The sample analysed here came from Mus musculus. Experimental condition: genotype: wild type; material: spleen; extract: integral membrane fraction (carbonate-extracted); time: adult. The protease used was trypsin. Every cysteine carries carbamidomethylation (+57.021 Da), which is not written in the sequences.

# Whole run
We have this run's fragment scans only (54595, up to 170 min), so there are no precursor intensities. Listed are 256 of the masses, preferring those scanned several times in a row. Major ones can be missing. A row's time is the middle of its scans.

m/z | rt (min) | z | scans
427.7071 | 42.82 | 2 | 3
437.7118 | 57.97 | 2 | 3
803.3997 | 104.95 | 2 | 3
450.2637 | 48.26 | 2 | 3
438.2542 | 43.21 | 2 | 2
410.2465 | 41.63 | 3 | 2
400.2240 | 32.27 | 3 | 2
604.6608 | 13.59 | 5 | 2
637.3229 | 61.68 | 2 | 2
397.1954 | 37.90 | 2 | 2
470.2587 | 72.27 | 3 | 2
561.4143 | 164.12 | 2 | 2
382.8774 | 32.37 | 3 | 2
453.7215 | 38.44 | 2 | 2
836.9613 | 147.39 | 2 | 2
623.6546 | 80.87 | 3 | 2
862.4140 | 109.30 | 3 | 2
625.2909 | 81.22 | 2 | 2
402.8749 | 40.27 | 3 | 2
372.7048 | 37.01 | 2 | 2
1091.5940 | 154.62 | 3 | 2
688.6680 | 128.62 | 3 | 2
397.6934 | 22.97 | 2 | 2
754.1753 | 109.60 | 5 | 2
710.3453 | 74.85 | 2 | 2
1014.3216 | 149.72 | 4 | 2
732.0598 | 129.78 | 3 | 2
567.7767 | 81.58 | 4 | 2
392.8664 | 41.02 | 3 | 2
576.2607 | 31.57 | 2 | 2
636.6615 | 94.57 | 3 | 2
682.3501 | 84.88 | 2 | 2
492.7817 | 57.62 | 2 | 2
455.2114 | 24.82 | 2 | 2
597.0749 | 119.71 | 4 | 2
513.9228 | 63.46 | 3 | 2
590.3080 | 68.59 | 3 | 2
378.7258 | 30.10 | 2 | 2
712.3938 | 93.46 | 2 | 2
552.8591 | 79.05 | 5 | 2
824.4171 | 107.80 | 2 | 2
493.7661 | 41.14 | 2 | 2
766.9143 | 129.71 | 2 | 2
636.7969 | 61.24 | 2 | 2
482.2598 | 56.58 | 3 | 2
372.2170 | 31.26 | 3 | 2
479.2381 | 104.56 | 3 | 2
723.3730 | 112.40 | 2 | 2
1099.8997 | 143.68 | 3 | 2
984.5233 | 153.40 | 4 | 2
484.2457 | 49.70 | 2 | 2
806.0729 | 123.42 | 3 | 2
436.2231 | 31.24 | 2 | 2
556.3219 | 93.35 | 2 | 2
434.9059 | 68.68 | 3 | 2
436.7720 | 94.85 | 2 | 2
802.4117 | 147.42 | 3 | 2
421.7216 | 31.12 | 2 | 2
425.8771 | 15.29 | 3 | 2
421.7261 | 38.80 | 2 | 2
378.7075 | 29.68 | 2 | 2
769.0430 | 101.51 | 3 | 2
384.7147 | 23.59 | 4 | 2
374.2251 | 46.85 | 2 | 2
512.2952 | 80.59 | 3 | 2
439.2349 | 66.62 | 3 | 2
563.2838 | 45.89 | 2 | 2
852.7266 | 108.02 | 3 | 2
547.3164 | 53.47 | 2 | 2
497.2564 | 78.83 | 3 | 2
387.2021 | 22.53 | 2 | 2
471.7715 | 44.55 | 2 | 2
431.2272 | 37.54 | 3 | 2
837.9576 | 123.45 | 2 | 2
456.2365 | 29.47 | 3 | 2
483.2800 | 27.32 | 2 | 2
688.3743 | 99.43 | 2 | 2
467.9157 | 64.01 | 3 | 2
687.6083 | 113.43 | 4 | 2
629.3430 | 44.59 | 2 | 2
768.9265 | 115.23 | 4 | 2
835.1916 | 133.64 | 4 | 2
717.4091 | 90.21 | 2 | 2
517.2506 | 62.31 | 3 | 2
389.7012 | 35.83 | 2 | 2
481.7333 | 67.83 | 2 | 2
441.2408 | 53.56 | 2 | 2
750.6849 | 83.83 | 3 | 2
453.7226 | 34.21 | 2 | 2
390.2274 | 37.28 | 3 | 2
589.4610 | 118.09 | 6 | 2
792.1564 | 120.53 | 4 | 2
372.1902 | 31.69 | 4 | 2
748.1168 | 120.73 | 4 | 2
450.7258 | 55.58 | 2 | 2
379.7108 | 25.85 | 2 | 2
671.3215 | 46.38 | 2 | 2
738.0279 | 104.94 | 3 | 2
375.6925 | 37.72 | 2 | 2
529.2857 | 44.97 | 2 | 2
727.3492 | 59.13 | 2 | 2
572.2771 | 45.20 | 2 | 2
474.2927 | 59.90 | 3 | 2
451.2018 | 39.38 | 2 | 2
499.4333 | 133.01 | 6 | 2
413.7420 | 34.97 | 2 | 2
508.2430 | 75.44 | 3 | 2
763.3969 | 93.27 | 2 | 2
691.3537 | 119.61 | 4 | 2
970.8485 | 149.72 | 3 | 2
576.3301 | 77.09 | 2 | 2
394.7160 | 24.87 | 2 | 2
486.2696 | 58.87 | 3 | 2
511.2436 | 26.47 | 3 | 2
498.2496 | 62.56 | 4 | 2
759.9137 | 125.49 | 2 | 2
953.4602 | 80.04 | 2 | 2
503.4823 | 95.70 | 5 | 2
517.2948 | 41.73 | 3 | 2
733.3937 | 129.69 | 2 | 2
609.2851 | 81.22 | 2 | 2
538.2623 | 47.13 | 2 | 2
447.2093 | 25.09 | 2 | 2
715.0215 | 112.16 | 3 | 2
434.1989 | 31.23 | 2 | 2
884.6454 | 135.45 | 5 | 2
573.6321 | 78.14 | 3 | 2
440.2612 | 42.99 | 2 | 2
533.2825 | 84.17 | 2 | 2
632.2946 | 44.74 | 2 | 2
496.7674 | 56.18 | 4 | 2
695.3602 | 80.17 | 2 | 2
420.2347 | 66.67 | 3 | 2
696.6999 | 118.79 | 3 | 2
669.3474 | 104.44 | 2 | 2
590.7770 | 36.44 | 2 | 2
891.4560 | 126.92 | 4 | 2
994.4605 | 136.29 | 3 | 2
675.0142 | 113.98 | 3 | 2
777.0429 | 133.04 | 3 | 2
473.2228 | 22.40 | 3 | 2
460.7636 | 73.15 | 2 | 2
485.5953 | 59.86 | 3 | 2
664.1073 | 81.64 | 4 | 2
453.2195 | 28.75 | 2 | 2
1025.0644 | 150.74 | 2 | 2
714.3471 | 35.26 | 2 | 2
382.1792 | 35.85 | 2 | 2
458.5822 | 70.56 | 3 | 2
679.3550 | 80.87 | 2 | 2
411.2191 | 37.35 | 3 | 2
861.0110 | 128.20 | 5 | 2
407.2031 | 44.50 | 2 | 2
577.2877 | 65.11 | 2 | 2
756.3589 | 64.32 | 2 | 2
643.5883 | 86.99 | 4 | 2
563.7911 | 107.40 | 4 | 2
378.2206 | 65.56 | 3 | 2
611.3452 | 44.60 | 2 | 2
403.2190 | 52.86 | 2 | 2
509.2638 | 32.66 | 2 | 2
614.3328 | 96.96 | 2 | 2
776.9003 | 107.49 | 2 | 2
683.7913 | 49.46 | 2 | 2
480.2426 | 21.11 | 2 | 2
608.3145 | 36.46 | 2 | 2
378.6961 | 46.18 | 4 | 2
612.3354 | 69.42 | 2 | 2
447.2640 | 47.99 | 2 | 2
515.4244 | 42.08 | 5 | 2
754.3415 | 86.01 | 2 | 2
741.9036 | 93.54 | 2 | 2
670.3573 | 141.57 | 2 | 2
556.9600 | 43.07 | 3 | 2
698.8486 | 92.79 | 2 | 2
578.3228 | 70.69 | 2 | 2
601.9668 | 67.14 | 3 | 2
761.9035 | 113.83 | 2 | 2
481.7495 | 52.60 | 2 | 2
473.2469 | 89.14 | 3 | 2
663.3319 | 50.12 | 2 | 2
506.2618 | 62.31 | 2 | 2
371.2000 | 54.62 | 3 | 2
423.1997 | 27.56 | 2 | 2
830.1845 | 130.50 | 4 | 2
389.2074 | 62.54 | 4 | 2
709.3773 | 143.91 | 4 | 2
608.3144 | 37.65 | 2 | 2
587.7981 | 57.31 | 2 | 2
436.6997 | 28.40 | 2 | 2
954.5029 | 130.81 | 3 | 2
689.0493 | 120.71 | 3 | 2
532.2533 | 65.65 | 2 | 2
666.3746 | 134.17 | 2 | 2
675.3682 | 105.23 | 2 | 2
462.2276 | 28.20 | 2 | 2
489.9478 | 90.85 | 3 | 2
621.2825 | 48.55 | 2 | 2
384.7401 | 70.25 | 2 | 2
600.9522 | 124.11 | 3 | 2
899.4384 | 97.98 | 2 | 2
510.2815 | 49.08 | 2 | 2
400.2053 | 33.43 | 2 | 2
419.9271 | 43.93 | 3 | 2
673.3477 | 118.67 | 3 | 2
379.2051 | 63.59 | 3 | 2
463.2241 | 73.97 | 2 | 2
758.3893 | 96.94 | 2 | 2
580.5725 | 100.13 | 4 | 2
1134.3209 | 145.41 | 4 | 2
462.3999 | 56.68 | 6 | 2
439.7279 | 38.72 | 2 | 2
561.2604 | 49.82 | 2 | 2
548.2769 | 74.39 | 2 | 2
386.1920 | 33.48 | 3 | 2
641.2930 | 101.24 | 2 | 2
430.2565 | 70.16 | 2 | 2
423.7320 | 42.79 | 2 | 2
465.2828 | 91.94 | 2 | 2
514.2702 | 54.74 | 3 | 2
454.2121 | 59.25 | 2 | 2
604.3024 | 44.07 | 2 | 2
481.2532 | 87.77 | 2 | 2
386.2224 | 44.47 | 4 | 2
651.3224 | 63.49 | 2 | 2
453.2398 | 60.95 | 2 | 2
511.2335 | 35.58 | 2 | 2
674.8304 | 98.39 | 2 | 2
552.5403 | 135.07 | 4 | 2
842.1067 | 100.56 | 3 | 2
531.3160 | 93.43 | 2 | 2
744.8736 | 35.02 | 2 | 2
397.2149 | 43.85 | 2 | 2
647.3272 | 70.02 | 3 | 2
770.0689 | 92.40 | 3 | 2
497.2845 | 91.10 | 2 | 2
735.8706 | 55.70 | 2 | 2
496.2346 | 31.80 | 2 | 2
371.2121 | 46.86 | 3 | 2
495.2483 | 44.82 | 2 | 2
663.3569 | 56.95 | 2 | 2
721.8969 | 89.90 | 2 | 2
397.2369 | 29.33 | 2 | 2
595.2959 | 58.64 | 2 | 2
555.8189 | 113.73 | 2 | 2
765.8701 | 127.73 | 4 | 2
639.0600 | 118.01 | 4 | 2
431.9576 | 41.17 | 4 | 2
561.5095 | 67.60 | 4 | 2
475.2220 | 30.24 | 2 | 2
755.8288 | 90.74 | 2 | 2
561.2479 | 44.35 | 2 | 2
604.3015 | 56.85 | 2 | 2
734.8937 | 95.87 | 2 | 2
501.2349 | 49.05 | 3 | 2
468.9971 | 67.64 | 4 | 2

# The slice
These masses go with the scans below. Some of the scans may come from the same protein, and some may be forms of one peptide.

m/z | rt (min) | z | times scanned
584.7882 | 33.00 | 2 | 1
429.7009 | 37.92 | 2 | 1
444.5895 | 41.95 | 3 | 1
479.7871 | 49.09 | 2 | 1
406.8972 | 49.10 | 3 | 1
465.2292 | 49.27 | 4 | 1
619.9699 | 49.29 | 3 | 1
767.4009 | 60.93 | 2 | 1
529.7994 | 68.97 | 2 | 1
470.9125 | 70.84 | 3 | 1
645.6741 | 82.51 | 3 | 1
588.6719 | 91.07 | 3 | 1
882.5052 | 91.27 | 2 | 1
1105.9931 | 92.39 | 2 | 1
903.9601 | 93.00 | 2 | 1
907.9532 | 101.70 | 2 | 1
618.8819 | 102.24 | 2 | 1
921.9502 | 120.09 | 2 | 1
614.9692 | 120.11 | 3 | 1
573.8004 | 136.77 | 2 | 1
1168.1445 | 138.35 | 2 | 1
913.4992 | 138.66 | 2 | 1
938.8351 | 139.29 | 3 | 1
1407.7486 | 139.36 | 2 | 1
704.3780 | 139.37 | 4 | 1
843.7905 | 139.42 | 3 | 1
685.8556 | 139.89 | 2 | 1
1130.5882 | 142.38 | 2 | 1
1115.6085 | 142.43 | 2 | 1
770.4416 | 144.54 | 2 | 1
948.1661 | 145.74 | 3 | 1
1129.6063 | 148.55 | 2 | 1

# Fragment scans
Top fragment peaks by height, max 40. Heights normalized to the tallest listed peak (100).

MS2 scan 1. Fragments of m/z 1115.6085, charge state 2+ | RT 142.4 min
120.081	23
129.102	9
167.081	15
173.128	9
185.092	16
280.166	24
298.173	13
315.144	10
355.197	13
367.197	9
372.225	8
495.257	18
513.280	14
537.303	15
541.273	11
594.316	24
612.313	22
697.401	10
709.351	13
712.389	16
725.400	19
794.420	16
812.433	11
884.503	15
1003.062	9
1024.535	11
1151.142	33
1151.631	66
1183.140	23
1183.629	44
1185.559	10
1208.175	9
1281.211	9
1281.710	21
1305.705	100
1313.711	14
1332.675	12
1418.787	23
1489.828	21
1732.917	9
Possible peptides:
1. SLPSLGWALPALTTLDVSFNK, 85%
Source protein: Platelet glycoprotein Ib alpha chain (Gp1ba, O35930)
Annotation:
495.26 y4
594.32 y5 +V
709.35 y6 +D
1024.54 y9 +TTL
1305.71 y12 +PAL
1418.79 y13 +L
1489.83 y14 +A
1732.92 y16 +GW
298.17 b3 +SLP
812.43 b8
129.10 y1-H2O
280.17 b3-H2O
367.20 b4-H2O
537.30 b6-H2O
794.42 b8-H2O
173.13 a2
167.08 internal PS-H2O
185.09 internal PS
315.14 internal GWA
355.20 internal PSLG
541.27 internal PSLGW
612.31 internal PSLGWA
120.08 imm F

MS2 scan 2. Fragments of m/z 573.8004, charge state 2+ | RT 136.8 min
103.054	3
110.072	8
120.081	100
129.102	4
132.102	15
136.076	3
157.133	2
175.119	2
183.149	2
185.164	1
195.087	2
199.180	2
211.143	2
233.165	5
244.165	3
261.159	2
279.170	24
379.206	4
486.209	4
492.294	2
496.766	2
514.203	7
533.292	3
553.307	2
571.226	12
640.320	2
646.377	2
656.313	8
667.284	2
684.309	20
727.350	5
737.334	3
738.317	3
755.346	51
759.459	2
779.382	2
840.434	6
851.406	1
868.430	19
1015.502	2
Possible peptides:
1. DNFHGLAIFL, 99%
Source protein: Vesicular integral-membrane protein VIP36 (Lman2, Q9DBH5)
Annotation:
132.10 y1 +L
279.17 y2 +F
514.20 b4
571.23 b5 +G
684.31 b6 +L
755.35 b7 +A
868.43 b8 +I
1015.50 b9 +F
261.16 y2-H2O
667.28 b6-NH3
737.33 b7-H2O
738.32 b7-NH3
851.41 b8-NH3
486.21 a4
656.31 a6
727.35 a7
840.43 a8
195.09 internal HG
379.21 internal HGLA
110.07 imm H
120.08 imm F

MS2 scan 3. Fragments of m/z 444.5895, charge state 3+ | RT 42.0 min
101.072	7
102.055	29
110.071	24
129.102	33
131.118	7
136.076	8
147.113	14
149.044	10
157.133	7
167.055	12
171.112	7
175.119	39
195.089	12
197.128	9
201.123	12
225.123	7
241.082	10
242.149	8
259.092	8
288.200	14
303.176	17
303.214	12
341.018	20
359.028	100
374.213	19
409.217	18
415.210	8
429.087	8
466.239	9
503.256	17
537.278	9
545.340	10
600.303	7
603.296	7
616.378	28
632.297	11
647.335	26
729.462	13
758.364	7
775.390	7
Possible peptides:
1. GHSALHIAIEKR, 99%
Source protein: Transient receptor potential cation channel subfamily V member 2 (Trpv2, Q9WTR1)
Annotation:
175.12 y1 +R
303.21 y2 +K
545.34 y4 +IE
616.38 y5 +A
729.46 y6 +I
195.09 b2 +GH
466.24 b5 +SAL
603.30 b6 +H
409.22 internal HSAL
102.06 imm E
110.07 imm H

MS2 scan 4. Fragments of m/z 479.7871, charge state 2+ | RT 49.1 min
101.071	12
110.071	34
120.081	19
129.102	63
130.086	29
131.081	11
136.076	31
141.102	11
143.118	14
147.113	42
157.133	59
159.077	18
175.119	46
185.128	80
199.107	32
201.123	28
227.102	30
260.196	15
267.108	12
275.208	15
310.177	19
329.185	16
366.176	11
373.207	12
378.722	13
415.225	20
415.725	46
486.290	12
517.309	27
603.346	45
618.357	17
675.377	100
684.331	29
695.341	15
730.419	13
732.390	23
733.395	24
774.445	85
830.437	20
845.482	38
Possible peptides:
1. IAVGTAATVR, 99%
Source protein: G protein-coupled receptor kinase (GRK6, O70296)
Annotation:
175.12 y1 +R
517.31 y5
618.36 y6 +T
675.38 y7 +G
774.45 y8 +V
845.48 y9 +A
185.13 b2 +IA
329.19 y7-H2O++
378.72 y8-H2O++
157.13 a2
131.08 internal GT-CO
159.08 internal GT
201.12 internal TV

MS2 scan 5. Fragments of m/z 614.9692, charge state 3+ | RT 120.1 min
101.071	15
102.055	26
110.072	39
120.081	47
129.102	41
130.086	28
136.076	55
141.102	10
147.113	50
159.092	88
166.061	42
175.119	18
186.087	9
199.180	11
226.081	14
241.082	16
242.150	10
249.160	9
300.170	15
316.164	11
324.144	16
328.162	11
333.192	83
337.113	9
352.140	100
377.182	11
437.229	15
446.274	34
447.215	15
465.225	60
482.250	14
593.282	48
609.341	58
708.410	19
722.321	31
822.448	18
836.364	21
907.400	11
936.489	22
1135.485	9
Possible peptides:
1. (+27.99)-HWLQENANNVYLWK, 90%
Source protein: Platelet glycoprotein Ib alpha chain (Gp1ba, O35930)
Annotation:
147.11 y1 +K
333.19 y2 +W
446.27 y3 +L
609.34 y4 +Y
708.41 y5 +V
822.45 y6 +N
936.49 y7 +N
166.06 b1 +(+27.99)-H
352.14 b2 +W
465.23 b3 +L
593.28 b4 +Q
722.32 b5 +E
836.36 b6 +N
907.40 b7 +A
1135.49 b9 +NN
129.10 y1-H2O
130.09 y1-NH3
316.16 y2-NH3
447.22 b3-H2O
324.14 a2
437.23 a3
186.09 internal NA
242.15 internal LQ
300.17 internal WL
328.16 internal NNV
377.18 internal NVY
101.07 imm Q
102.06 imm E
110.07 imm H
136.08 imm Y
159.09 imm W

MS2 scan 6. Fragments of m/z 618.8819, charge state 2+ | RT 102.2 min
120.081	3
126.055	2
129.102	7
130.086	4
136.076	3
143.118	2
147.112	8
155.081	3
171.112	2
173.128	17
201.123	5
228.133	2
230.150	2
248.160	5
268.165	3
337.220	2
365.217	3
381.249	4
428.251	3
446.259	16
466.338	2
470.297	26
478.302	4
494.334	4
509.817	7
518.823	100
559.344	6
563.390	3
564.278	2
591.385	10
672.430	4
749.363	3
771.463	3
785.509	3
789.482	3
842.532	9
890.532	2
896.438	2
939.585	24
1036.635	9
Possible peptides:
1. SLPPGLLLPTTK, 99%
Source protein: Platelet glycoprotein Ib alpha chain (Gp1ba, O35930)
Annotation:
147.11 y1 +K
248.16 y2 +T
446.26 y4 +PT
559.34 y5 +L
672.43 y6 +L
785.51 y7 +L
842.53 y8 +G
939.59 y9 +P
470.30 y9++
1036.64 y10 +P
518.82 y10++
201.12 b2 +SL
129.10 y1-H2O
130.09 y1-NH3
230.15 y2-H2O
428.25 y4-H2O
509.82 y10-H2O++
173.13 a2
143.12 internal GL-CO
155.08 internal PG
171.11 internal GL
268.17 internal PGL
365.22 internal LPPG
381.25 internal PGLL
478.30 internal PPGLL
494.33 internal PGLLL
591.39 internal PPGLLL

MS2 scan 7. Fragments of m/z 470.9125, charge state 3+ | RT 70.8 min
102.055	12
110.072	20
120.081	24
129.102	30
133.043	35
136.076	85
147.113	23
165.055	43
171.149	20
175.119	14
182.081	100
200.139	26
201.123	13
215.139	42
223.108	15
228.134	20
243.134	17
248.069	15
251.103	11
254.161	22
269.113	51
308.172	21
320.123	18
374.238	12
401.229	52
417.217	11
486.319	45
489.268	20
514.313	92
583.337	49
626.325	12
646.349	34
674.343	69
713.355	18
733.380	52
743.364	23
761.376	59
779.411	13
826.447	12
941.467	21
Possible peptides:
1. LENLDLSHN(+0.98)NLK, 95%
Source protein: Platelet glycoprotein Ib alpha chain (Gp1ba, O35930)
Annotation:
147.11 y1 +K
374.24 y3 +NL
489.27 y4 +N(+0.98)
626.33 y5 +H
713.36 y6 +S
826.45 y7 +L
941.47 y8 +D
243.13 b2 +LE
129.10 y1-H2O
215.14 a2
102.06 imm E
110.07 imm H

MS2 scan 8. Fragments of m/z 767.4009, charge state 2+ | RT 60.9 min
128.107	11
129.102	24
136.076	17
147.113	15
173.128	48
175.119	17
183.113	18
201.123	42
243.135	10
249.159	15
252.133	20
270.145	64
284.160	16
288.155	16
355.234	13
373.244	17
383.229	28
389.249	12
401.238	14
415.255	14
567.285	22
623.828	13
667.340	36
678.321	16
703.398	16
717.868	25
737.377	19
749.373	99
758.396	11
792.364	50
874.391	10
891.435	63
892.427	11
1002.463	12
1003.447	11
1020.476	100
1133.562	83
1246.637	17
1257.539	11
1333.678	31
Possible peptides:
1. VTSLLEVNCENKK, 99%
Source protein: Platelet glycoprotein Ib alpha chain (Gp1ba, O35930)
Annotation:
147.11 y1 +K
389.25 y3 +NK
678.32 y5 +CE
792.36 y6 +N
891.44 y7 +V
1020.48 y8 +E
1133.56 y9 +L
567.29 y9++
1246.64 y10 +L
623.83 y10++
1333.68 y11 +S
667.34 y11++
717.87 y12++ +T
201.12 b2 +VT
288.16 b3 +S
401.24 b4 +L
129.10 y1-H2O
1002.46 y8-H2O
1003.45 y8-NH3
183.11 b2-H2O
270.15 b3-H2O
383.23 b4-H2O
173.13 a2
373.24 a4
758.40 p-H2O++
243.14 internal LE
415.26 internal TSLL

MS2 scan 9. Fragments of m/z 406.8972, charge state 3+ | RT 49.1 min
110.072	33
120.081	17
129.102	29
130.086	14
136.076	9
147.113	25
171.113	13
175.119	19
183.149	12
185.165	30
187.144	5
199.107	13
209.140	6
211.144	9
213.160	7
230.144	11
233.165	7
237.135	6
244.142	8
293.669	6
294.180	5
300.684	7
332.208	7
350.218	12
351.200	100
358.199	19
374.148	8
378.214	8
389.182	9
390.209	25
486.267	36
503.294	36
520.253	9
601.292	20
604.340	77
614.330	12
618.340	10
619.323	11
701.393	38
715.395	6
Possible peptides:
1. HVLHLVCNVK, 99%
Source protein: Homocysteine-responsive endoplasmic reticulum-resident ubiquitin-like domain member 1 protein (Herpud1, Q9JJK5)
Annotation:
147.11 y1 +K
520.25 y4 +CNV
619.32 y5 +V
237.14 b2 +HV
350.22 b3 +L
244.14 b4++ +H
300.68 b5++ +L
129.10 y1-H2O
130.09 y1-NH3
332.21 b3-H2O
209.14 a2
374.15 internal VCN
110.07 imm H
Looks chimeric with: LPTISQR (2+), giving y1 175.12, b2 211.14, y3 390.21, y4 503.29, y5 604.34, y6 701.39

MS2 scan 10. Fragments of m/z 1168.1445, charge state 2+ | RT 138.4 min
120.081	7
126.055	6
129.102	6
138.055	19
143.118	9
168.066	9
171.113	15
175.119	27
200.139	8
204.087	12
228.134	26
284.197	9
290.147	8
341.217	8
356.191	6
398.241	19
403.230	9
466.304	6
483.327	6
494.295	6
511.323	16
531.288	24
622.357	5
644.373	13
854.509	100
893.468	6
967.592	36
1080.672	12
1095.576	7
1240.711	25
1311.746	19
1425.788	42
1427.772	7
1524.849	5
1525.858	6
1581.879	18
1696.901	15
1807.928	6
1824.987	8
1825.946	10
Possible peptides:
1. AVLNLQDGVNACILPLLQIDR, 99%
Source protein: Transient receptor potential cation channel subfamily V member 2 (Trpv2, Q9WTR1)
Annotation:
175.12 y1 +R
290.15 y2 +D
403.23 y3 +I
531.29 y4 +Q
644.37 y5 +L
854.51 y7 +PL
967.59 y8 +L
1080.67 y9 +I
1240.71 y10 +C
1311.75 y11 +A
1425.79 y12 +N
1524.85 y13 +V
1581.88 y14 +G
1696.90 y15 +D
171.11 b2 +AV
284.20 b3 +L
398.24 b4 +N
511.32 b5 +L
1095.58 b11
1807.93 y16-NH3
494.30 b5-NH3
622.36 b6-NH3
893.47 b9-NH3
143.12 a2
483.33 a5
200.14 internal LN-CO
228.13 internal LN
341.22 internal LNL
356.19 internal NLQ
1525.86 y13 isotope

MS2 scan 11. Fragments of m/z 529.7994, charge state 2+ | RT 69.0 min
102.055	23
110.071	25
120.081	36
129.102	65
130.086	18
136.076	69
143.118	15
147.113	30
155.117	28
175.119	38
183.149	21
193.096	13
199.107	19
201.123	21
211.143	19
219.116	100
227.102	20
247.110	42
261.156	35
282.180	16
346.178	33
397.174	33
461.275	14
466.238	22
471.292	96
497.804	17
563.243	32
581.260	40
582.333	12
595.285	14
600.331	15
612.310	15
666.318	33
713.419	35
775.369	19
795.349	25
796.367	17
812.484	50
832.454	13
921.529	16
Possible peptides:
1. M(+15.99)VVLEPLNK, 99%
Source protein: Transient receptor potential cation channel subfamily V member 2 (Trpv2, Q9WTR1)
Annotation:
147.11 y1 +K
261.16 y2 +N
471.29 y4 +PL
600.33 y5 +E
713.42 y6 +L
812.48 y7 +V
247.11 b2 +M(+15.99)V
346.18 b3 +V
129.10 y1-H2O
130.09 y1-NH3
282.18 b3-CH4SO
219.12 a2
102.06 imm E

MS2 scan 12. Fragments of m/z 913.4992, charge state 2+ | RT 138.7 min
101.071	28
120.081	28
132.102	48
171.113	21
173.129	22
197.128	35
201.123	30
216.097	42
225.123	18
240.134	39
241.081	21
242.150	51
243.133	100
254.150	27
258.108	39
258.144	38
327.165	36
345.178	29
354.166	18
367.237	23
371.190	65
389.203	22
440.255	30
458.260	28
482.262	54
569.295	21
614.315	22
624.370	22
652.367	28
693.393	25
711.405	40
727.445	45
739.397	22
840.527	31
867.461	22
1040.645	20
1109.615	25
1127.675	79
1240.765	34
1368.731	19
Possible peptides:
1. LGSLSPGVLDGLSQLQEL, 90%
Source protein: Platelet glycoprotein Ib alpha chain (Gp1ba, O35930)
Annotation:
132.10 y1 +L
389.20 y3 +QE
1368.73 y13
171.11 b2 +LG
258.14 b3 +S
458.26 b5 +LS
711.41 b8 +PGV
1109.62 b12
243.13 y2-H2O
371.19 y3-H2O
240.13 b3-H2O
440.26 b5-H2O
693.39 b8-H2O
254.15 internal PGV
345.18 internal GSLS
367.24 internal PGVL
482.26 internal PGVLD
101.07 imm Q

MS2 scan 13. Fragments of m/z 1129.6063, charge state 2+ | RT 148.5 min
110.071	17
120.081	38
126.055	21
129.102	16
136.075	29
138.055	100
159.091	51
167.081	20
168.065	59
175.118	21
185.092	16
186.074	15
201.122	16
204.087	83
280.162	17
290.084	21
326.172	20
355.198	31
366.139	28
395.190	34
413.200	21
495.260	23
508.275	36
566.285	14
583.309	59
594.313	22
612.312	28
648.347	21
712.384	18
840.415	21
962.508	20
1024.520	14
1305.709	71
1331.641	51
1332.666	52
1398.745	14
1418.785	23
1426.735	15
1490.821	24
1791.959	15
Possible peptides:
1. (+27.99)-SLPSLGWALPALTTLDVSFNK, 35%
Source protein: Platelet glycoprotein Ib alpha chain (Gp1ba, O35930), if the peptide is right
Annotation:
495.26 y4
594.31 y5 +V
1024.52 y9
1305.71 y12 +PAL
1418.79 y13 +L
326.17 b3 +(+27.99)-SLP
413.20 b4 +S
583.31 b6 +LG
840.42 b8 +WA
129.10 y1-H2O
395.19 b4-H2O
508.28 b5-H2O
201.12 a2
355.20 internal PSLG
612.31 internal PSLGWA
120.08 imm F
159.09 imm W

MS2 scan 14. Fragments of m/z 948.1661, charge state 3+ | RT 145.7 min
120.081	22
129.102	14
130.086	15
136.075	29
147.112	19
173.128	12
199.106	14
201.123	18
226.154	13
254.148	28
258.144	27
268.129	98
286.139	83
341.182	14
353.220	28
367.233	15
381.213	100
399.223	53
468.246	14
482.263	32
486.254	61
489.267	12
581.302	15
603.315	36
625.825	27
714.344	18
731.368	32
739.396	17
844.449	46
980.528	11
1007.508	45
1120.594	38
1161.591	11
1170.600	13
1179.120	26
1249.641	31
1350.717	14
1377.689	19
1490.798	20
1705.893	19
Possible peptides:
1. (+27.99)-LGSLSPGVLDGLSQLQELYLQNNDLK, 90%
Source protein: Platelet glycoprotein Ib alpha chain (Gp1ba, O35930)
Annotation:
147.11 y1 +K
489.27 y4 +NDL
603.32 y5 +N
731.37 y6 +Q
844.45 y7 +L
1007.51 y8 +Y
1120.59 y9 +L
1249.64 y10 +E
1377.69 y11 +Q
1490.80 y12 +L
1705.89 y14 +SQ
1179.12 y21++
199.11 b2 +(+27.99)-LG
286.14 b3 +S
399.22 b4 +L
486.25 b5 +S
739.40 b8 +PGV
129.10 y1-H2O
130.09 y1-NH3
714.34 y6-NH3
1170.60 y21-NH3++
268.13 b3-H2O
381.21 b4-H2O
468.25 b5-H2O
258.14 a3
173.13 internal SL-CO
201.12 internal SL
254.15 internal PGV
341.18 internal SPGV
367.23 internal PGVL
136.08 imm Y

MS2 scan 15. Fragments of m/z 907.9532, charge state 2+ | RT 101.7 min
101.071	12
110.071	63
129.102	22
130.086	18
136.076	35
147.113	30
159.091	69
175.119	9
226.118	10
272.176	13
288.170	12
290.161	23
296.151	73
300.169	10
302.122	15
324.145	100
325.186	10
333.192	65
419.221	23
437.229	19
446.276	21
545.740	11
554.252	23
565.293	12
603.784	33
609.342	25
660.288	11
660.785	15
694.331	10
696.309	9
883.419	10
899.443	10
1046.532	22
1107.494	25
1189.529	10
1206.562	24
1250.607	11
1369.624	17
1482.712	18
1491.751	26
Against scan 5, the neutral mass is about 27.99 Da lighter. Shared peaks include that scan's y1, y2, y3 and y4. Shifted by that mass: that scan's b2 to 324.15, b3 to 437.23, b4 to 565.29, b5 to 694.33, b9 to 1107.49.
Possible peptides:
1. HWLQENANNVYLWK, 99%
Source protein: Platelet glycoprotein Ib alpha chain (Gp1ba, O35930)
Annotation:
147.11 y1 +K
333.19 y2 +W
446.28 y3 +L
609.34 y4 +Y
1250.61 y10
1491.75 y12 +LQ
324.15 b2 +HW
437.23 b3 +L
565.29 b4 +Q
694.33 b5 +E
1107.49 b9
554.25 b9++
1206.56 b10 +V
603.78 b10++
1369.62 b11 +Y
1482.71 b12 +L
129.10 y1-H2O
130.09 y1-NH3
419.22 b3-H2O
545.74 b9-NH3++
1189.53 b10-NH3
296.15 a2
899.44 p-NH3++
272.18 internal WL-CO
300.17 internal WL
101.07 imm Q
110.07 imm H
136.08 imm Y
159.09 imm W

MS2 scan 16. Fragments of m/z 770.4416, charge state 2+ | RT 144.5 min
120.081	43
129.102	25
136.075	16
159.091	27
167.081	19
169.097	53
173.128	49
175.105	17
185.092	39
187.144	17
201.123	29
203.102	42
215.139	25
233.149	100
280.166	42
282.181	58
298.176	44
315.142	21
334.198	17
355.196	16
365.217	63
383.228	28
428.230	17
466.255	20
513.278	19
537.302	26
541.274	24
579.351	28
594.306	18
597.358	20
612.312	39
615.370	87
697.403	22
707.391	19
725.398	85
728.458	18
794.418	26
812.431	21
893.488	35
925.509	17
Relative to scan 1, this peptide measures about 690.33 Da lighter. Recurring here: scan 1's b3 and b8. Moved by the same mass: scan 1's y9 to 334.20 (y3 here), y12 to 615.37 (y6 here), y13 to 728.46 (y7 here).
Possible peptides:
1. SLPSLGWALPALTTL, 90%
Source protein: Platelet glycoprotein Ib alpha chain (Gp1ba, O35930)
Annotation:
233.15 y2 +TL
334.20 y3 +T
615.37 y6 +PAL
728.46 y7 +L
201.12 b2 +SL
298.18 b3 +P
812.43 b8
925.51 b9 +L
215.14 y2-H2O
597.36 y6-H2O
280.17 b3-H2O
537.30 b6-H2O
794.42 b8-H2O
173.13 a2
167.08 internal PS-H2O
169.10 internal PA
185.09 internal PS
203.10 internal TT
282.18 internal ALP
315.14 internal GWA
355.20 internal PSLG
383.23 internal PALT
428.23 internal LGWA
541.27 internal PSLGW
612.31 internal PSLGWA
159.09 imm W

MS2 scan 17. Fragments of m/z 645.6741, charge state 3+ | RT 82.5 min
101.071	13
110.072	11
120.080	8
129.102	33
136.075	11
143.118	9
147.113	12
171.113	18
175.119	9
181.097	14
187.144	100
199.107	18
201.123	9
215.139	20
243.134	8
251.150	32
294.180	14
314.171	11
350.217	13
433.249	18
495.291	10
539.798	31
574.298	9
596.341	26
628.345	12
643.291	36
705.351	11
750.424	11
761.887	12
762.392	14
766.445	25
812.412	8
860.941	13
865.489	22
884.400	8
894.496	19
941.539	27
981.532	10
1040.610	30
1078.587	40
Possible peptides:
1. TLPTLSEDPSGAGITGYKK, 99%
Source protein: Transient receptor potential cation channel subfamily V member 2 (Trpv2, Q9WTR1)
Annotation:
147.11 y1 +K
495.29 y4 +GYK
596.34 y5 +T
766.45 y7 +GI
894.50 y9 +GA
981.53 y10 +S
1078.59 y11 +P
539.80 y11++
705.35 y14++ +SED
761.89 y15++ +L
812.41 y16++ +T
860.94 y17++ +P
574.30 y17+++
215.14 b2 +TL
129.10 y1-H2O
294.18 b3-H2O
187.14 a2
143.12 internal GI-CO
171.11 internal GI
181.10 internal PT-H2O
199.11 internal PT
201.12 internal LS
643.29 internal PTLSED
136.08 imm Y
762.39 y15++ isotope
Looks chimeric with: LHVTVLPNELR (2+), giving y1 175.12, b2 251.15, b3 350.22, y5 628.35, y8 941.54, y9 1040.61

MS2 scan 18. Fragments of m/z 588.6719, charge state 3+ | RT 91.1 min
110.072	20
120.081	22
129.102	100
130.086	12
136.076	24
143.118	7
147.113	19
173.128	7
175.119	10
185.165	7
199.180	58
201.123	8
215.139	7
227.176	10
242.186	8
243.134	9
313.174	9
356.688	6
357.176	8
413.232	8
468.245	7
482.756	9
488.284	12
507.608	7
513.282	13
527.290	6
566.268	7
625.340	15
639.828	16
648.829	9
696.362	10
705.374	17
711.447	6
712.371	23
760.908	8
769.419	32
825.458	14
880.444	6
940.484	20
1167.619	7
Possible peptides:
1. LIKLENLDLSHNNLK, 99%
Source protein: Platelet glycoprotein Ib alpha chain (Gp1ba, O35930)
Annotation:
147.11 y1 +K
488.28 y4 +NNL
625.34 y5 +H
313.17 y5++
712.37 y6 +S
356.69 y6++
825.46 y7 +L
413.23 y7++
940.48 y8 +D
527.29 y9++ +L
1167.62 y10 +N
648.83 y11++ +E
705.37 y12++ +L
769.42 y13++ +K
513.28 y13+++
227.18 b2 +LI
711.45 b6
129.10 y1-H2O
130.09 y1-NH3
242.19 y2-H2O
639.83 y11-H2O++
696.36 y12-H2O++
760.91 y13-NH3++
199.18 a2
173.13 internal LS-CO
201.12 internal LS
215.14 internal LE-CO
243.13 internal LE
357.18 internal LEN
110.07 imm H

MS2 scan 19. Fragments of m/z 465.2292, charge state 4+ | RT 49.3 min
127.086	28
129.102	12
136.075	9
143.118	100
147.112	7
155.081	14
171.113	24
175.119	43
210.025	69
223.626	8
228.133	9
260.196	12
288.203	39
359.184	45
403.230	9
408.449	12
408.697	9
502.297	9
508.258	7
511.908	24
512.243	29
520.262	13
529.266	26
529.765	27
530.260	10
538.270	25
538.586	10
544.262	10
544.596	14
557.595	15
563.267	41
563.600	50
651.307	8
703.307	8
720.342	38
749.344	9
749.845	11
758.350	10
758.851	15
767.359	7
Possible peptides:
1. GLGPSQQDPNRFDRDR, 90%
Source protein: Transient receptor potential cation channel subfamily V member 2 (Trpv2, Q9WTR1)
Annotation:
175.12 y1 +R
223.63 y3++ +RD
538.27 y8++
359.18 y8+++
767.36 y12++
511.91 y12+++
544.26 y13+++ +P
408.45 y13++++
563.27 y14+++ +G
171.11 b2 +GL
228.13 b3 +G
529.27 y8-H2O++
758.35 y12-H2O++
758.85 y12-NH3++
651.31 b7-NH3
143.12 a2
127.09 internal GP-CO
155.08 internal GP
408.70 y13++++ isotope
512.24 y12+++ isotope
529.77 y8-H2O++ isotope
544.60 y13+++ isotope
563.60 y14+++ isotope

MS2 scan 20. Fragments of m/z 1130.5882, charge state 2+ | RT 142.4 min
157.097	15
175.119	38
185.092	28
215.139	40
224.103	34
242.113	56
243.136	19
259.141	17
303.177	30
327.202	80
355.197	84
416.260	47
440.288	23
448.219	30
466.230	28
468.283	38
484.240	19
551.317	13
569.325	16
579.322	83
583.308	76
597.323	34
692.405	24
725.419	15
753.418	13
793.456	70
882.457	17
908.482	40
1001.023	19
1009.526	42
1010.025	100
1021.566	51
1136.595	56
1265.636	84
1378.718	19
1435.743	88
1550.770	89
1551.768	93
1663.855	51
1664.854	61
Possible peptides:
1. ELPSGLLDGLEDLDTLYLQR, 99%
Source protein: Platelet glycoprotein Ib alpha chain (Gp1ba, O35930)
Annotation:
175.12 y1 +R
303.18 y2 +Q
416.26 y3 +L
579.32 y4 +Y
692.41 y5 +L
793.46 y6 +T
908.48 y7 +D
1021.57 y8 +L
1136.60 y9 +D
1265.64 y10 +E
1378.72 y11 +L
1435.74 y12 +G
1550.77 y13 +D
1663.86 y14 +L
1009.53 y18++
243.14 b2 +EL
484.24 b5 +PSG
597.32 b6 +L
882.46 b9 +LDG
466.23 b5-H2O
215.14 a2
569.33 a6
157.10 internal PS-CO
185.09 internal PS
224.10 internal PSG-H2O
242.11 internal PSG
355.20 internal LPSG
468.28 internal PSGLL
583.31 internal PSGLLD
1010.03 y18++ isotope
1551.77 y13 isotope
1664.85 y14 isotope

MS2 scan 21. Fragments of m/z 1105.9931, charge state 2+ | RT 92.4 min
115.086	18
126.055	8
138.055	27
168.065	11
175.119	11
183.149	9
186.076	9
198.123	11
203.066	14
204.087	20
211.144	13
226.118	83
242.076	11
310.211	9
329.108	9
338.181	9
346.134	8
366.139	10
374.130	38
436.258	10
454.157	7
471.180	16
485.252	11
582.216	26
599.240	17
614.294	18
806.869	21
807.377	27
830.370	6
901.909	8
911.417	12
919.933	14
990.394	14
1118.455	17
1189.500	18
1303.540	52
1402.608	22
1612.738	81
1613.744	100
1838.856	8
Possible peptides:
1. DSGNPQPLVNAQCTDEFYR, 99%
Source protein: Transient receptor potential cation channel subfamily V member 2 (Trpv2, Q9WTR1)
Annotation:
175.12 y1 +R
338.18 y2 +Y
485.25 y3 +F
614.29 y4 +E
830.37 y6 +TD
990.39 y7 +C
1118.46 y8 +Q
1189.50 y9 +A
1303.54 y10 +N
1402.61 y11 +V
1612.74 y13 +PL
806.87 y13++
203.07 b2 +DS
374.13 b4 +GN
471.18 b5 +P
599.24 b6 +Q
242.08 b3-H2O
454.16 b5-NH3
582.22 b6-NH3
346.13 a4
183.15 internal PL-CO
198.12 internal PQ-CO
211.14 internal PL
226.12 internal PQ
310.21 internal PLV
436.26 internal PQPL
807.38 y13++ isotope
1613.74 y13 isotope

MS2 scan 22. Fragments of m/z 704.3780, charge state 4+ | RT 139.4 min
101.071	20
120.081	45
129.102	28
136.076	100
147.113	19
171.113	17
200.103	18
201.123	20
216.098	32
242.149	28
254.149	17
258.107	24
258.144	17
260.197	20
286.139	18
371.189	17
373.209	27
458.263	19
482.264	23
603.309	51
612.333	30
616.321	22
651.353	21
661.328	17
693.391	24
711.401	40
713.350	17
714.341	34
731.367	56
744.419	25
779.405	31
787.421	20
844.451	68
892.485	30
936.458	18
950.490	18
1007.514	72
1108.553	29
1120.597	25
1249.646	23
Relative to scan 14, this peptide measures about 27.99 Da lighter. Shared peaks include scan 14's y1, y5, y6, y7, y8, y9 and y10. Shifted by that mass: that scan's b2 to 171.11, b3 to 258.14, b5 to 458.26, b8 to 711.40.
Possible peptides:
1. LGSLSPGVLDGLSQLQELYLQNNDLK, 99%
Source protein: Platelet glycoprotein Ib alpha chain (Gp1ba, O35930)
Annotation:
147.11 y1 +K
260.20 y2 +L
603.31 y5 +NND
731.37 y6 +Q
844.45 y7 +L
1007.51 y8 +Y
1120.60 y9 +L
1249.65 y10 +E
171.11 b2 +LG
258.14 b3 +S
458.26 b5 +LS
612.33 b7 +PG
711.40 b8 +V
129.10 y1-H2O
713.35 y6-H2O
714.34 y6-NH3
616.32 y10-H2O++
693.39 b8-H2O
201.12 internal SL
216.10 internal SQ
242.15 internal QL
254.15 internal PGV
258.11 internal QE
286.14 internal LDG
371.19 internal LQE
101.07 imm Q
136.08 imm Y

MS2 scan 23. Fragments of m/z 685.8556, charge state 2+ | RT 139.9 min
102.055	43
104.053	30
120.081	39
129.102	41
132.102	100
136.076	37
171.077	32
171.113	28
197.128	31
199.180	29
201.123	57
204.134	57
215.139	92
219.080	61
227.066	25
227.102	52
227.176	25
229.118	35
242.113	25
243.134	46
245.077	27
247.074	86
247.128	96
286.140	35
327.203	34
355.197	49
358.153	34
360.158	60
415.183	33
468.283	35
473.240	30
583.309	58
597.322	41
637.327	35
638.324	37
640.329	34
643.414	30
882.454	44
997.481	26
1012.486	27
Against scan 20, this peptide measures about 889.47 Da lighter. Recurring here: that scan's b2, b6 and b9. Moved by the same mass: that scan's y8 to 132.10 (y1 here), y9 to 247.13 (y2 here).
Possible peptides:
1. ELPSGLLDGLEDL, 90%
Source protein: Platelet glycoprotein Ib alpha chain (Gp1ba, O35930)
Annotation:
132.10 y1 +L
247.13 y2 +D
243.13 b2 +EL
597.32 b6
882.45 b9 +LDG
229.12 y2-H2O
102.06 a1
215.14 a2
242.11 internal PSG
286.14 internal LDG
355.20 internal LPSG
415.18 internal DGLE
468.28 internal PSGLL
583.31 internal PSGLLD

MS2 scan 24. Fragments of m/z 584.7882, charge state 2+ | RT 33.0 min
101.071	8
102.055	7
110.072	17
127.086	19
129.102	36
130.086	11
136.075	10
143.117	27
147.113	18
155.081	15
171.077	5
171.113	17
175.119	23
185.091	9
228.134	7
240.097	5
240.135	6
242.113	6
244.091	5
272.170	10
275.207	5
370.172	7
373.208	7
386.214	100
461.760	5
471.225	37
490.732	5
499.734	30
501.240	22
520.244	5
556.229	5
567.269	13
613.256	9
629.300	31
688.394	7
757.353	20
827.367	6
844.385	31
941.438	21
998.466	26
Relative to scan 19, the neutral mass is about 689.33 Da lighter. Shared peaks include that scan's b2, b3 and y1.
Possible peptides:
1. GLGPSQQDPNR, 99%
Source protein: Transient receptor potential cation channel subfamily V member 2 (Trpv2, Q9WTR1)
Annotation:
175.12 y1 +R
386.21 y3 +PN
501.24 y4 +D
629.30 y5 +Q
757.35 y6 +Q
844.39 y7 +S
941.44 y8 +P
471.23 y8++
998.47 y9 +G
499.73 y9++
171.11 b2 +GL
228.13 b3 +G
370.17 y6-H2O++
827.37 y7-NH3
490.73 y9-H2O++
143.12 a2
127.09 internal GP-CO
155.08 internal GP
185.09 internal PS
242.11 internal GPS
244.09 internal QD
101.07 imm Q

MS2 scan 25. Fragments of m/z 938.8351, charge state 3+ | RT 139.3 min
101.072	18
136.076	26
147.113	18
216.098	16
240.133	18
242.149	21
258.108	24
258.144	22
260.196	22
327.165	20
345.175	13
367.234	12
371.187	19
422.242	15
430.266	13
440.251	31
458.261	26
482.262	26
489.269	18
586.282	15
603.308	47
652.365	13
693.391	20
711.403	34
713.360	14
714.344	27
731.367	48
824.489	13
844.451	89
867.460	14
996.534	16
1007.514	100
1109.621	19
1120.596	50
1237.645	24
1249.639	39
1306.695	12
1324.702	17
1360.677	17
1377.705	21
Same neutral mass as scan 22, in a different charge state and at about the same time. The peaks in common include that scan's y1, y2, y5, y6, y7, y8, y9 and y10.
Possible peptides:
1. LGSLSPGVLDGLSQLQELYLQNNDLK, 98%
Source protein: Platelet glycoprotein Ib alpha chain (Gp1ba, O35930)
Annotation:
147.11 y1 +K
260.20 y2 +L
489.27 y4 +ND
603.31 y5 +N
731.37 y6 +Q
844.45 y7 +L
1007.51 y8 +Y
1120.60 y9 +L
1249.64 y10 +E
1377.71 y11 +Q
258.14 b3 +LGS
458.26 b5 +LS
711.40 b8 +PGV
824.49 b9 +L
996.53 b11 +DG
1109.62 b12 +L
1324.70 b14 +SQ
586.28 y5-NH3
713.36 y6-H2O
714.34 y6-NH3
1360.68 y11-NH3
240.13 b3-H2O
440.25 b5-H2O
693.39 b8-H2O
1306.70 b14-H2O
430.27 a5
216.10 internal SQ
242.15 internal QL
258.11 internal QE
345.18 internal GSLS
367.23 internal PGVL
482.26 internal PGVLD
101.07 imm Q
136.08 imm Y

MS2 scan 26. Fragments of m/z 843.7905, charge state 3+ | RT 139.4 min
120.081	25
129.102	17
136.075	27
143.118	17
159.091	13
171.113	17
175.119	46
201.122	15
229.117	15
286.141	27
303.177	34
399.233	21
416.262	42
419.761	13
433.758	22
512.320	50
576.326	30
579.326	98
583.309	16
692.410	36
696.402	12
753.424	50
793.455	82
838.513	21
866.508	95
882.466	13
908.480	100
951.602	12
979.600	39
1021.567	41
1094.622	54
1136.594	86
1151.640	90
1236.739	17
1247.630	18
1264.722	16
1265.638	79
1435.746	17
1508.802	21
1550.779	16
Against scan 20, this peptide measures about 269.19 Da heavier. Shared peaks include scan 20's y5, y6, y7, y8, y9, y10, y12 and y13. Shifted by that mass: scan 20's b2 to 512.32 (b4 here), b5 to 753.42 (b7 here), b6 to 866.51 (b8 here), b9 to 1151.64 (b11 here).
Possible peptides:
1. LRELPSGLLDGLEDLDTLYLQR, 99%
Source protein: Platelet glycoprotein Ib alpha chain (Gp1ba, O35930)
Annotation:
175.12 y1 +R
303.18 y2 +Q
416.26 y3 +L
579.33 y4 +Y
692.41 y5 +L
793.46 y6 +T
908.48 y7 +D
1021.57 y8 +L
1136.59 y9 +D
1265.64 y10 +E
1435.75 y12 +GL
1550.78 y13 +D
399.23 b3 +LRE
512.32 b4 +L
696.40 b6 +PS
753.42 b7 +G
866.51 b8 +L
433.76 b8++
979.60 b9 +L
1094.62 b10 +D
1151.64 b11 +G
576.33 b11++
1264.72 b12 +L
1508.80 b14 +ED
1247.63 y10-H2O
838.51 a8
951.60 a9
143.12 internal GL-CO
171.11 internal GL
201.12 internal LD-CO
229.12 internal LD
286.14 internal LDG
583.31 internal PSGLLD
136.08 imm Y

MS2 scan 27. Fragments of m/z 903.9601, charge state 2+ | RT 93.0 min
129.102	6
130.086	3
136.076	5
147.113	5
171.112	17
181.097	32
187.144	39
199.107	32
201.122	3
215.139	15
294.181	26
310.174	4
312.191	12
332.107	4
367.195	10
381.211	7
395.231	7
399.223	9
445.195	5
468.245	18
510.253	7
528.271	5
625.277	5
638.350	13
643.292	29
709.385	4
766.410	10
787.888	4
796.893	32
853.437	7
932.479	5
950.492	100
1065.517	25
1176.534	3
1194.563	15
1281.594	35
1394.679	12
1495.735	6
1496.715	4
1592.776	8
Compared with scan 17, this peptide measures about 128.09 Da lighter. Recurring here: that scan's b2 and y1. Moved by the same mass: scan 17's y4 to 367.20 (y3 here), y5 to 468.25 (y4 here), y7 to 638.35 (y6 here), y9 to 766.41 (y8 here), y10 to 853.44 (y9 here).
Possible peptides:
1. TLPTLSEDPSGAGITGYK, 99%
Source protein: Transient receptor potential cation channel subfamily V member 2 (Trpv2, Q9WTR1)
Annotation:
147.11 y1 +K
310.17 y2 +Y
367.20 y3 +G
468.25 y4 +T
638.35 y6 +GI
709.39 y7 +A
766.41 y8 +G
853.44 y9 +S
950.49 y10 +P
1065.52 y11 +D
1194.56 y12 +E
1281.59 y13 +S
1394.68 y14 +L
1495.74 y15 +T
1592.78 y16 +P
796.89 y16++
215.14 b2 +TL
312.19 b3 +P
129.10 y1-H2O
130.09 y1-NH3
932.48 y10-H2O
787.89 y16-H2O++
294.18 b3-H2O
395.23 b4-H2O
187.14 a2
171.11 internal GI
181.10 internal PT-H2O
199.11 internal PT
201.12 internal LS
332.11 internal SED
399.22 internal PTLS
445.20 internal LSED
643.29 internal PTLSED
136.08 imm Y

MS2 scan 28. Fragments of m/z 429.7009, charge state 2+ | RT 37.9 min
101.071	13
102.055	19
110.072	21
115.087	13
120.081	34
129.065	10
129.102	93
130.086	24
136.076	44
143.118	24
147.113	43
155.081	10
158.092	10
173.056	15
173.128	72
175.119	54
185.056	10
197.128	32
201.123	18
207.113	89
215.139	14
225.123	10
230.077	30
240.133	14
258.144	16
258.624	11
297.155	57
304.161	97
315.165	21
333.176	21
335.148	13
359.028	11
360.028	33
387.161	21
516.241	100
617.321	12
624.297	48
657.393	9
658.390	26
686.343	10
Possible peptides:
1. GDGIPDER, 98%
Source protein: Transient receptor potential cation channel subfamily V member 2 (Trpv2, Q9WTR1)
Annotation:
175.12 y1 +R
304.16 y2 +E
516.24 y4 +PD
258.62 y4++
315.17 y5++ +I
686.34 y6 +G
173.06 b2 +GD
230.08 b3 +G
158.09 y1-NH3
102.06 imm E

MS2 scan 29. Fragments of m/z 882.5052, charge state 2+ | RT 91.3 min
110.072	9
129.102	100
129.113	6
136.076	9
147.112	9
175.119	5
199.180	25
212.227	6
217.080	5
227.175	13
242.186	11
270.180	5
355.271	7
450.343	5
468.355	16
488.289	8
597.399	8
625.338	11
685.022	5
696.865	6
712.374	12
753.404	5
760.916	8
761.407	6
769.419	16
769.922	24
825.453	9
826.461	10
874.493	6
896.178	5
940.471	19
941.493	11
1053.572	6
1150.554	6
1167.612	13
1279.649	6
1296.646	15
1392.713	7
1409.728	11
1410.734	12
Same neutral mass as scan 18, in a different charge state and at about the same time. Shared peaks include that scan's y1, y4, y5, y6, y7, y8, y10 and y13++.
Possible peptides:
1. LIKLENLDLSHNNLK, 99%
Source protein: Platelet glycoprotein Ib alpha chain (Gp1ba, O35930)
Annotation:
147.11 y1 +K
488.29 y4 +NNL
625.34 y5 +H
712.37 y6 +S
825.45 y7 +L
940.47 y8 +D
1053.57 y9 +L
1167.61 y10 +N
1296.65 y11 +E
1409.73 y12 +L
769.42 y13++ +K
227.18 b2 +LI
355.27 b3 +K
468.36 b4 +L
597.40 b5 +E
129.10 y1-H2O
242.19 y2-H2O
1279.65 y11-NH3
1392.71 y12-NH3
696.87 y12-NH3++
760.92 y13-NH3++
450.34 b4-H2O
199.18 a2
110.07 imm H
769.92 y13++ isotope
826.46 y7 isotope
1410.73 y12 isotope

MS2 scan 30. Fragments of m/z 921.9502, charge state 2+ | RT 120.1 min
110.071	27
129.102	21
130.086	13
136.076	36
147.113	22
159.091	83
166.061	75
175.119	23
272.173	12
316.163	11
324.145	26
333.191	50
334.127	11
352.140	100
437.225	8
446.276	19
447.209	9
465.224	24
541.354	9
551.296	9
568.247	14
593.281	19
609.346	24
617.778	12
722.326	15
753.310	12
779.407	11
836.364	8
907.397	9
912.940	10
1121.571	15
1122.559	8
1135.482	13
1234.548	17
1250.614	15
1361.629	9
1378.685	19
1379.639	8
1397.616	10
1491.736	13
The same neutral mass as scan 5, at another charge and at about the same time. Shared peaks include scan 5's b5, b6, b7, b9, y1, y2, y3 and y4.
Possible peptides:
1. (+27.99)-HWLQENANNVYLWK, 85%
Source protein: Platelet glycoprotein Ib alpha chain (Gp1ba, O35930)
Annotation:
147.11 y1 +K
333.19 y2 +W
446.28 y3 +L
609.35 y4 +Y
1121.57 y9
1250.61 y10 +E
1378.69 y11 +Q
1491.74 y12 +L
166.06 b1 +(+27.99)-H
352.14 b2 +W
465.22 b3 +L
593.28 b4 +Q
722.33 b5 +E
836.36 b6 +N
907.40 b7 +A
1135.48 b9 +NN
568.25 b9++
1234.55 b10 +V
617.78 b10++
1397.62 b11 +Y
129.10 y1-H2O
130.09 y1-NH3
316.16 y2-NH3
1361.63 y11-NH3
334.13 b2-H2O
447.21 b3-H2O
324.15 a2
437.23 a3
912.94 p-H2O++
110.07 imm H
136.08 imm Y
159.09 imm W

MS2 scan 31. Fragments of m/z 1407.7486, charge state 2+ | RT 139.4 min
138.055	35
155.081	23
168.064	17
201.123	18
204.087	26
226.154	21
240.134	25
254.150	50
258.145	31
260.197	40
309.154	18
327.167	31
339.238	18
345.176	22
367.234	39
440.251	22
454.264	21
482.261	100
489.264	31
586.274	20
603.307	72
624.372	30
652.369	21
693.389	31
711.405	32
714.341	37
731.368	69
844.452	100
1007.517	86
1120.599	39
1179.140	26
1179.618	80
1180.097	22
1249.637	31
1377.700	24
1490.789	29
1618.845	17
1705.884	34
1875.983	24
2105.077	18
The same neutral mass as scan 22, at another charge and at about the same time. The peaks in common include that scan's b8, y2, y5, y6, y7, y8, y9 and y10.
Possible peptides:
1. LGSLSPGVLDGLSQLQELYLQNNDLK, 98%
Source protein: Platelet glycoprotein Ib alpha chain (Gp1ba, O35930)
Annotation:
260.20 y2 +LK
489.26 y4 +ND
603.31 y5 +N
731.37 y6 +Q
844.45 y7 +L
1007.52 y8 +Y
1120.60 y9 +L
1249.64 y10 +E
1377.70 y11 +Q
1490.79 y12 +L
1618.85 y13 +Q
1705.88 y14 +S
1875.98 y16 +GL
258.15 b3 +LGS
711.41 b8
714.34 y6-NH3
240.13 b3-H2O
440.25 b5-H2O
693.39 b8-H2O
155.08 internal PG
201.12 internal SL
254.15 internal PGV
345.18 internal GSLS
367.23 internal PGVL
482.26 internal PGVLD

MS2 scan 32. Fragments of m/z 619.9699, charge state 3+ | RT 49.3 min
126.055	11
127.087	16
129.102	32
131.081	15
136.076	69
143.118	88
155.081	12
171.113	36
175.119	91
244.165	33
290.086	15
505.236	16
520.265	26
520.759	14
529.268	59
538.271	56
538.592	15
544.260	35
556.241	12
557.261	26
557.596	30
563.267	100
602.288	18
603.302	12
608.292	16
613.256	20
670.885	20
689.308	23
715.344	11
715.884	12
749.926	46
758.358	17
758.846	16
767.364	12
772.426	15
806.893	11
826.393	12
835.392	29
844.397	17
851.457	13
Same neutral mass as scan 19, in a different charge state and at about the same time. Recurring here: scan 19's b2, y1, y8++, y12++, y13+++ and y14+++.
Possible peptides:
1. GLGPSQQDPNRFDRDR, 90%
Source protein: Transient receptor potential cation channel subfamily V member 2 (Trpv2, Q9WTR1)
Annotation:
175.12 y1 +R
538.27 y8++
767.36 y12++
544.26 y13+++ +P
844.40 y14++ +G
563.27 y14+++
171.11 b2 +GL
529.27 y8-H2O++
758.36 y12-H2O++
758.85 y12-NH3++
835.39 y14-H2O++
143.12 a2

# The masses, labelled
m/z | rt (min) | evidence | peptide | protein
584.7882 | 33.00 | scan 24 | GLGPSQQDPNR | Trpv2
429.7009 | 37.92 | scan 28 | GDGIPDER | Trpv2
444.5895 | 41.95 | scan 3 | GHSALHIAIEKR | Trpv2
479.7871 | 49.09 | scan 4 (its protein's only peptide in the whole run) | IAVGTAATVR | GRK6 (rests on one peptide)
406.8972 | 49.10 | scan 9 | HVLHLVCNVK | Herpud1
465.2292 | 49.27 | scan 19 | GLGPSQQDPNRFDRDR | Trpv2
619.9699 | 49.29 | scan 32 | GLGPSQQDPNRFDRDR | Trpv2
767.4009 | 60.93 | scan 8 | VTSLLEVNCENKK | Gp1ba
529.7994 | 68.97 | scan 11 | M(+15.99)VVLEPLNK | Trpv2
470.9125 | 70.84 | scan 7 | LENLDLSHN(+0.98)NLK | Gp1ba
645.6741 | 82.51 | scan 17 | TLPTLSEDPSGAGITGYKK | Trpv2
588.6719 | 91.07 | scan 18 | LIKLENLDLSHNNLK | Gp1ba
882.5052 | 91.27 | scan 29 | LIKLENLDLSHNNLK | Gp1ba
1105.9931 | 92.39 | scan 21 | DSGNPQPLVNAQCTDEFYR | Trpv2
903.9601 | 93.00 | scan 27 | TLPTLSEDPSGAGITGYK | Trpv2
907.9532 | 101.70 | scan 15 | HWLQENANNVYLWK | Gp1ba
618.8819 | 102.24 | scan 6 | SLPPGLLLPTTK | Gp1ba
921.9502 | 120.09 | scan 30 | (+27.99)-HWLQENANNVYLWK | Gp1ba
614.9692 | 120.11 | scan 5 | (+27.99)-HWLQENANNVYLWK | Gp1ba
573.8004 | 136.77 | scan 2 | DNFHGLAIFL | Lman2
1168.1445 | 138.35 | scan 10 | AVLNLQDGVNACILPLLQIDR | Trpv2
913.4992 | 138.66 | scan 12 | LGSLSPGVLDGLSQLQEL | Gp1ba
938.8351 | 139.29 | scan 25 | LGSLSPGVLDGLSQLQELYLQNNDLK | Gp1ba
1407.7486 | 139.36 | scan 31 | LGSLSPGVLDGLSQLQELYLQNNDLK | Gp1ba
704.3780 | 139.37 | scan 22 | LGSLSPGVLDGLSQLQELYLQNNDLK | Gp1ba
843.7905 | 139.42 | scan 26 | LRELPSGLLDGLEDLDTLYLQR | Gp1ba
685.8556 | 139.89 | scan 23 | ELPSGLLDGLEDL | Gp1ba
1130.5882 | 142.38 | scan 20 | ELPSGLLDGLEDLDTLYLQR | Gp1ba
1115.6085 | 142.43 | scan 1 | SLPSLGWALPALTTLDVSFNK | Gp1ba
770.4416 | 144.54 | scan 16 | SLPSLGWALPALTTL | Gp1ba
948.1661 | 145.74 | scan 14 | (+27.99)-LGSLSPGVLDGLSQLQELYLQNNDLK | Gp1ba
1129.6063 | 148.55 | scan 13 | (+27.99)-SLPSLGWALPALTTLDVSFNK (only a guess) | Gp1ba, if the peptide is right

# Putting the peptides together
- Scans 1, 5, 6, 7, 8, 12, 14, 15, 16, 18, 20, 22, 23, 25, 26, 29, 30 and 31: 12 peptides of Platelet glycoprotein Ib alpha chain (Gp1ba, O35930). These scans cover residues 25-37, 92-165, 176-197 and 234-247 of its 734 residues. Scan 13 may belong here too.
- Scans 3, 10, 11, 17, 19, 21, 24, 27, 28 and 32: 9 peptides of Transient receptor potential cation channel subfamily V member 2 (Trpv2, Q9WTR1). These scans cover residues 59-74, 119-170, 367-375, 690-697 and 713-731 of its 756 residues.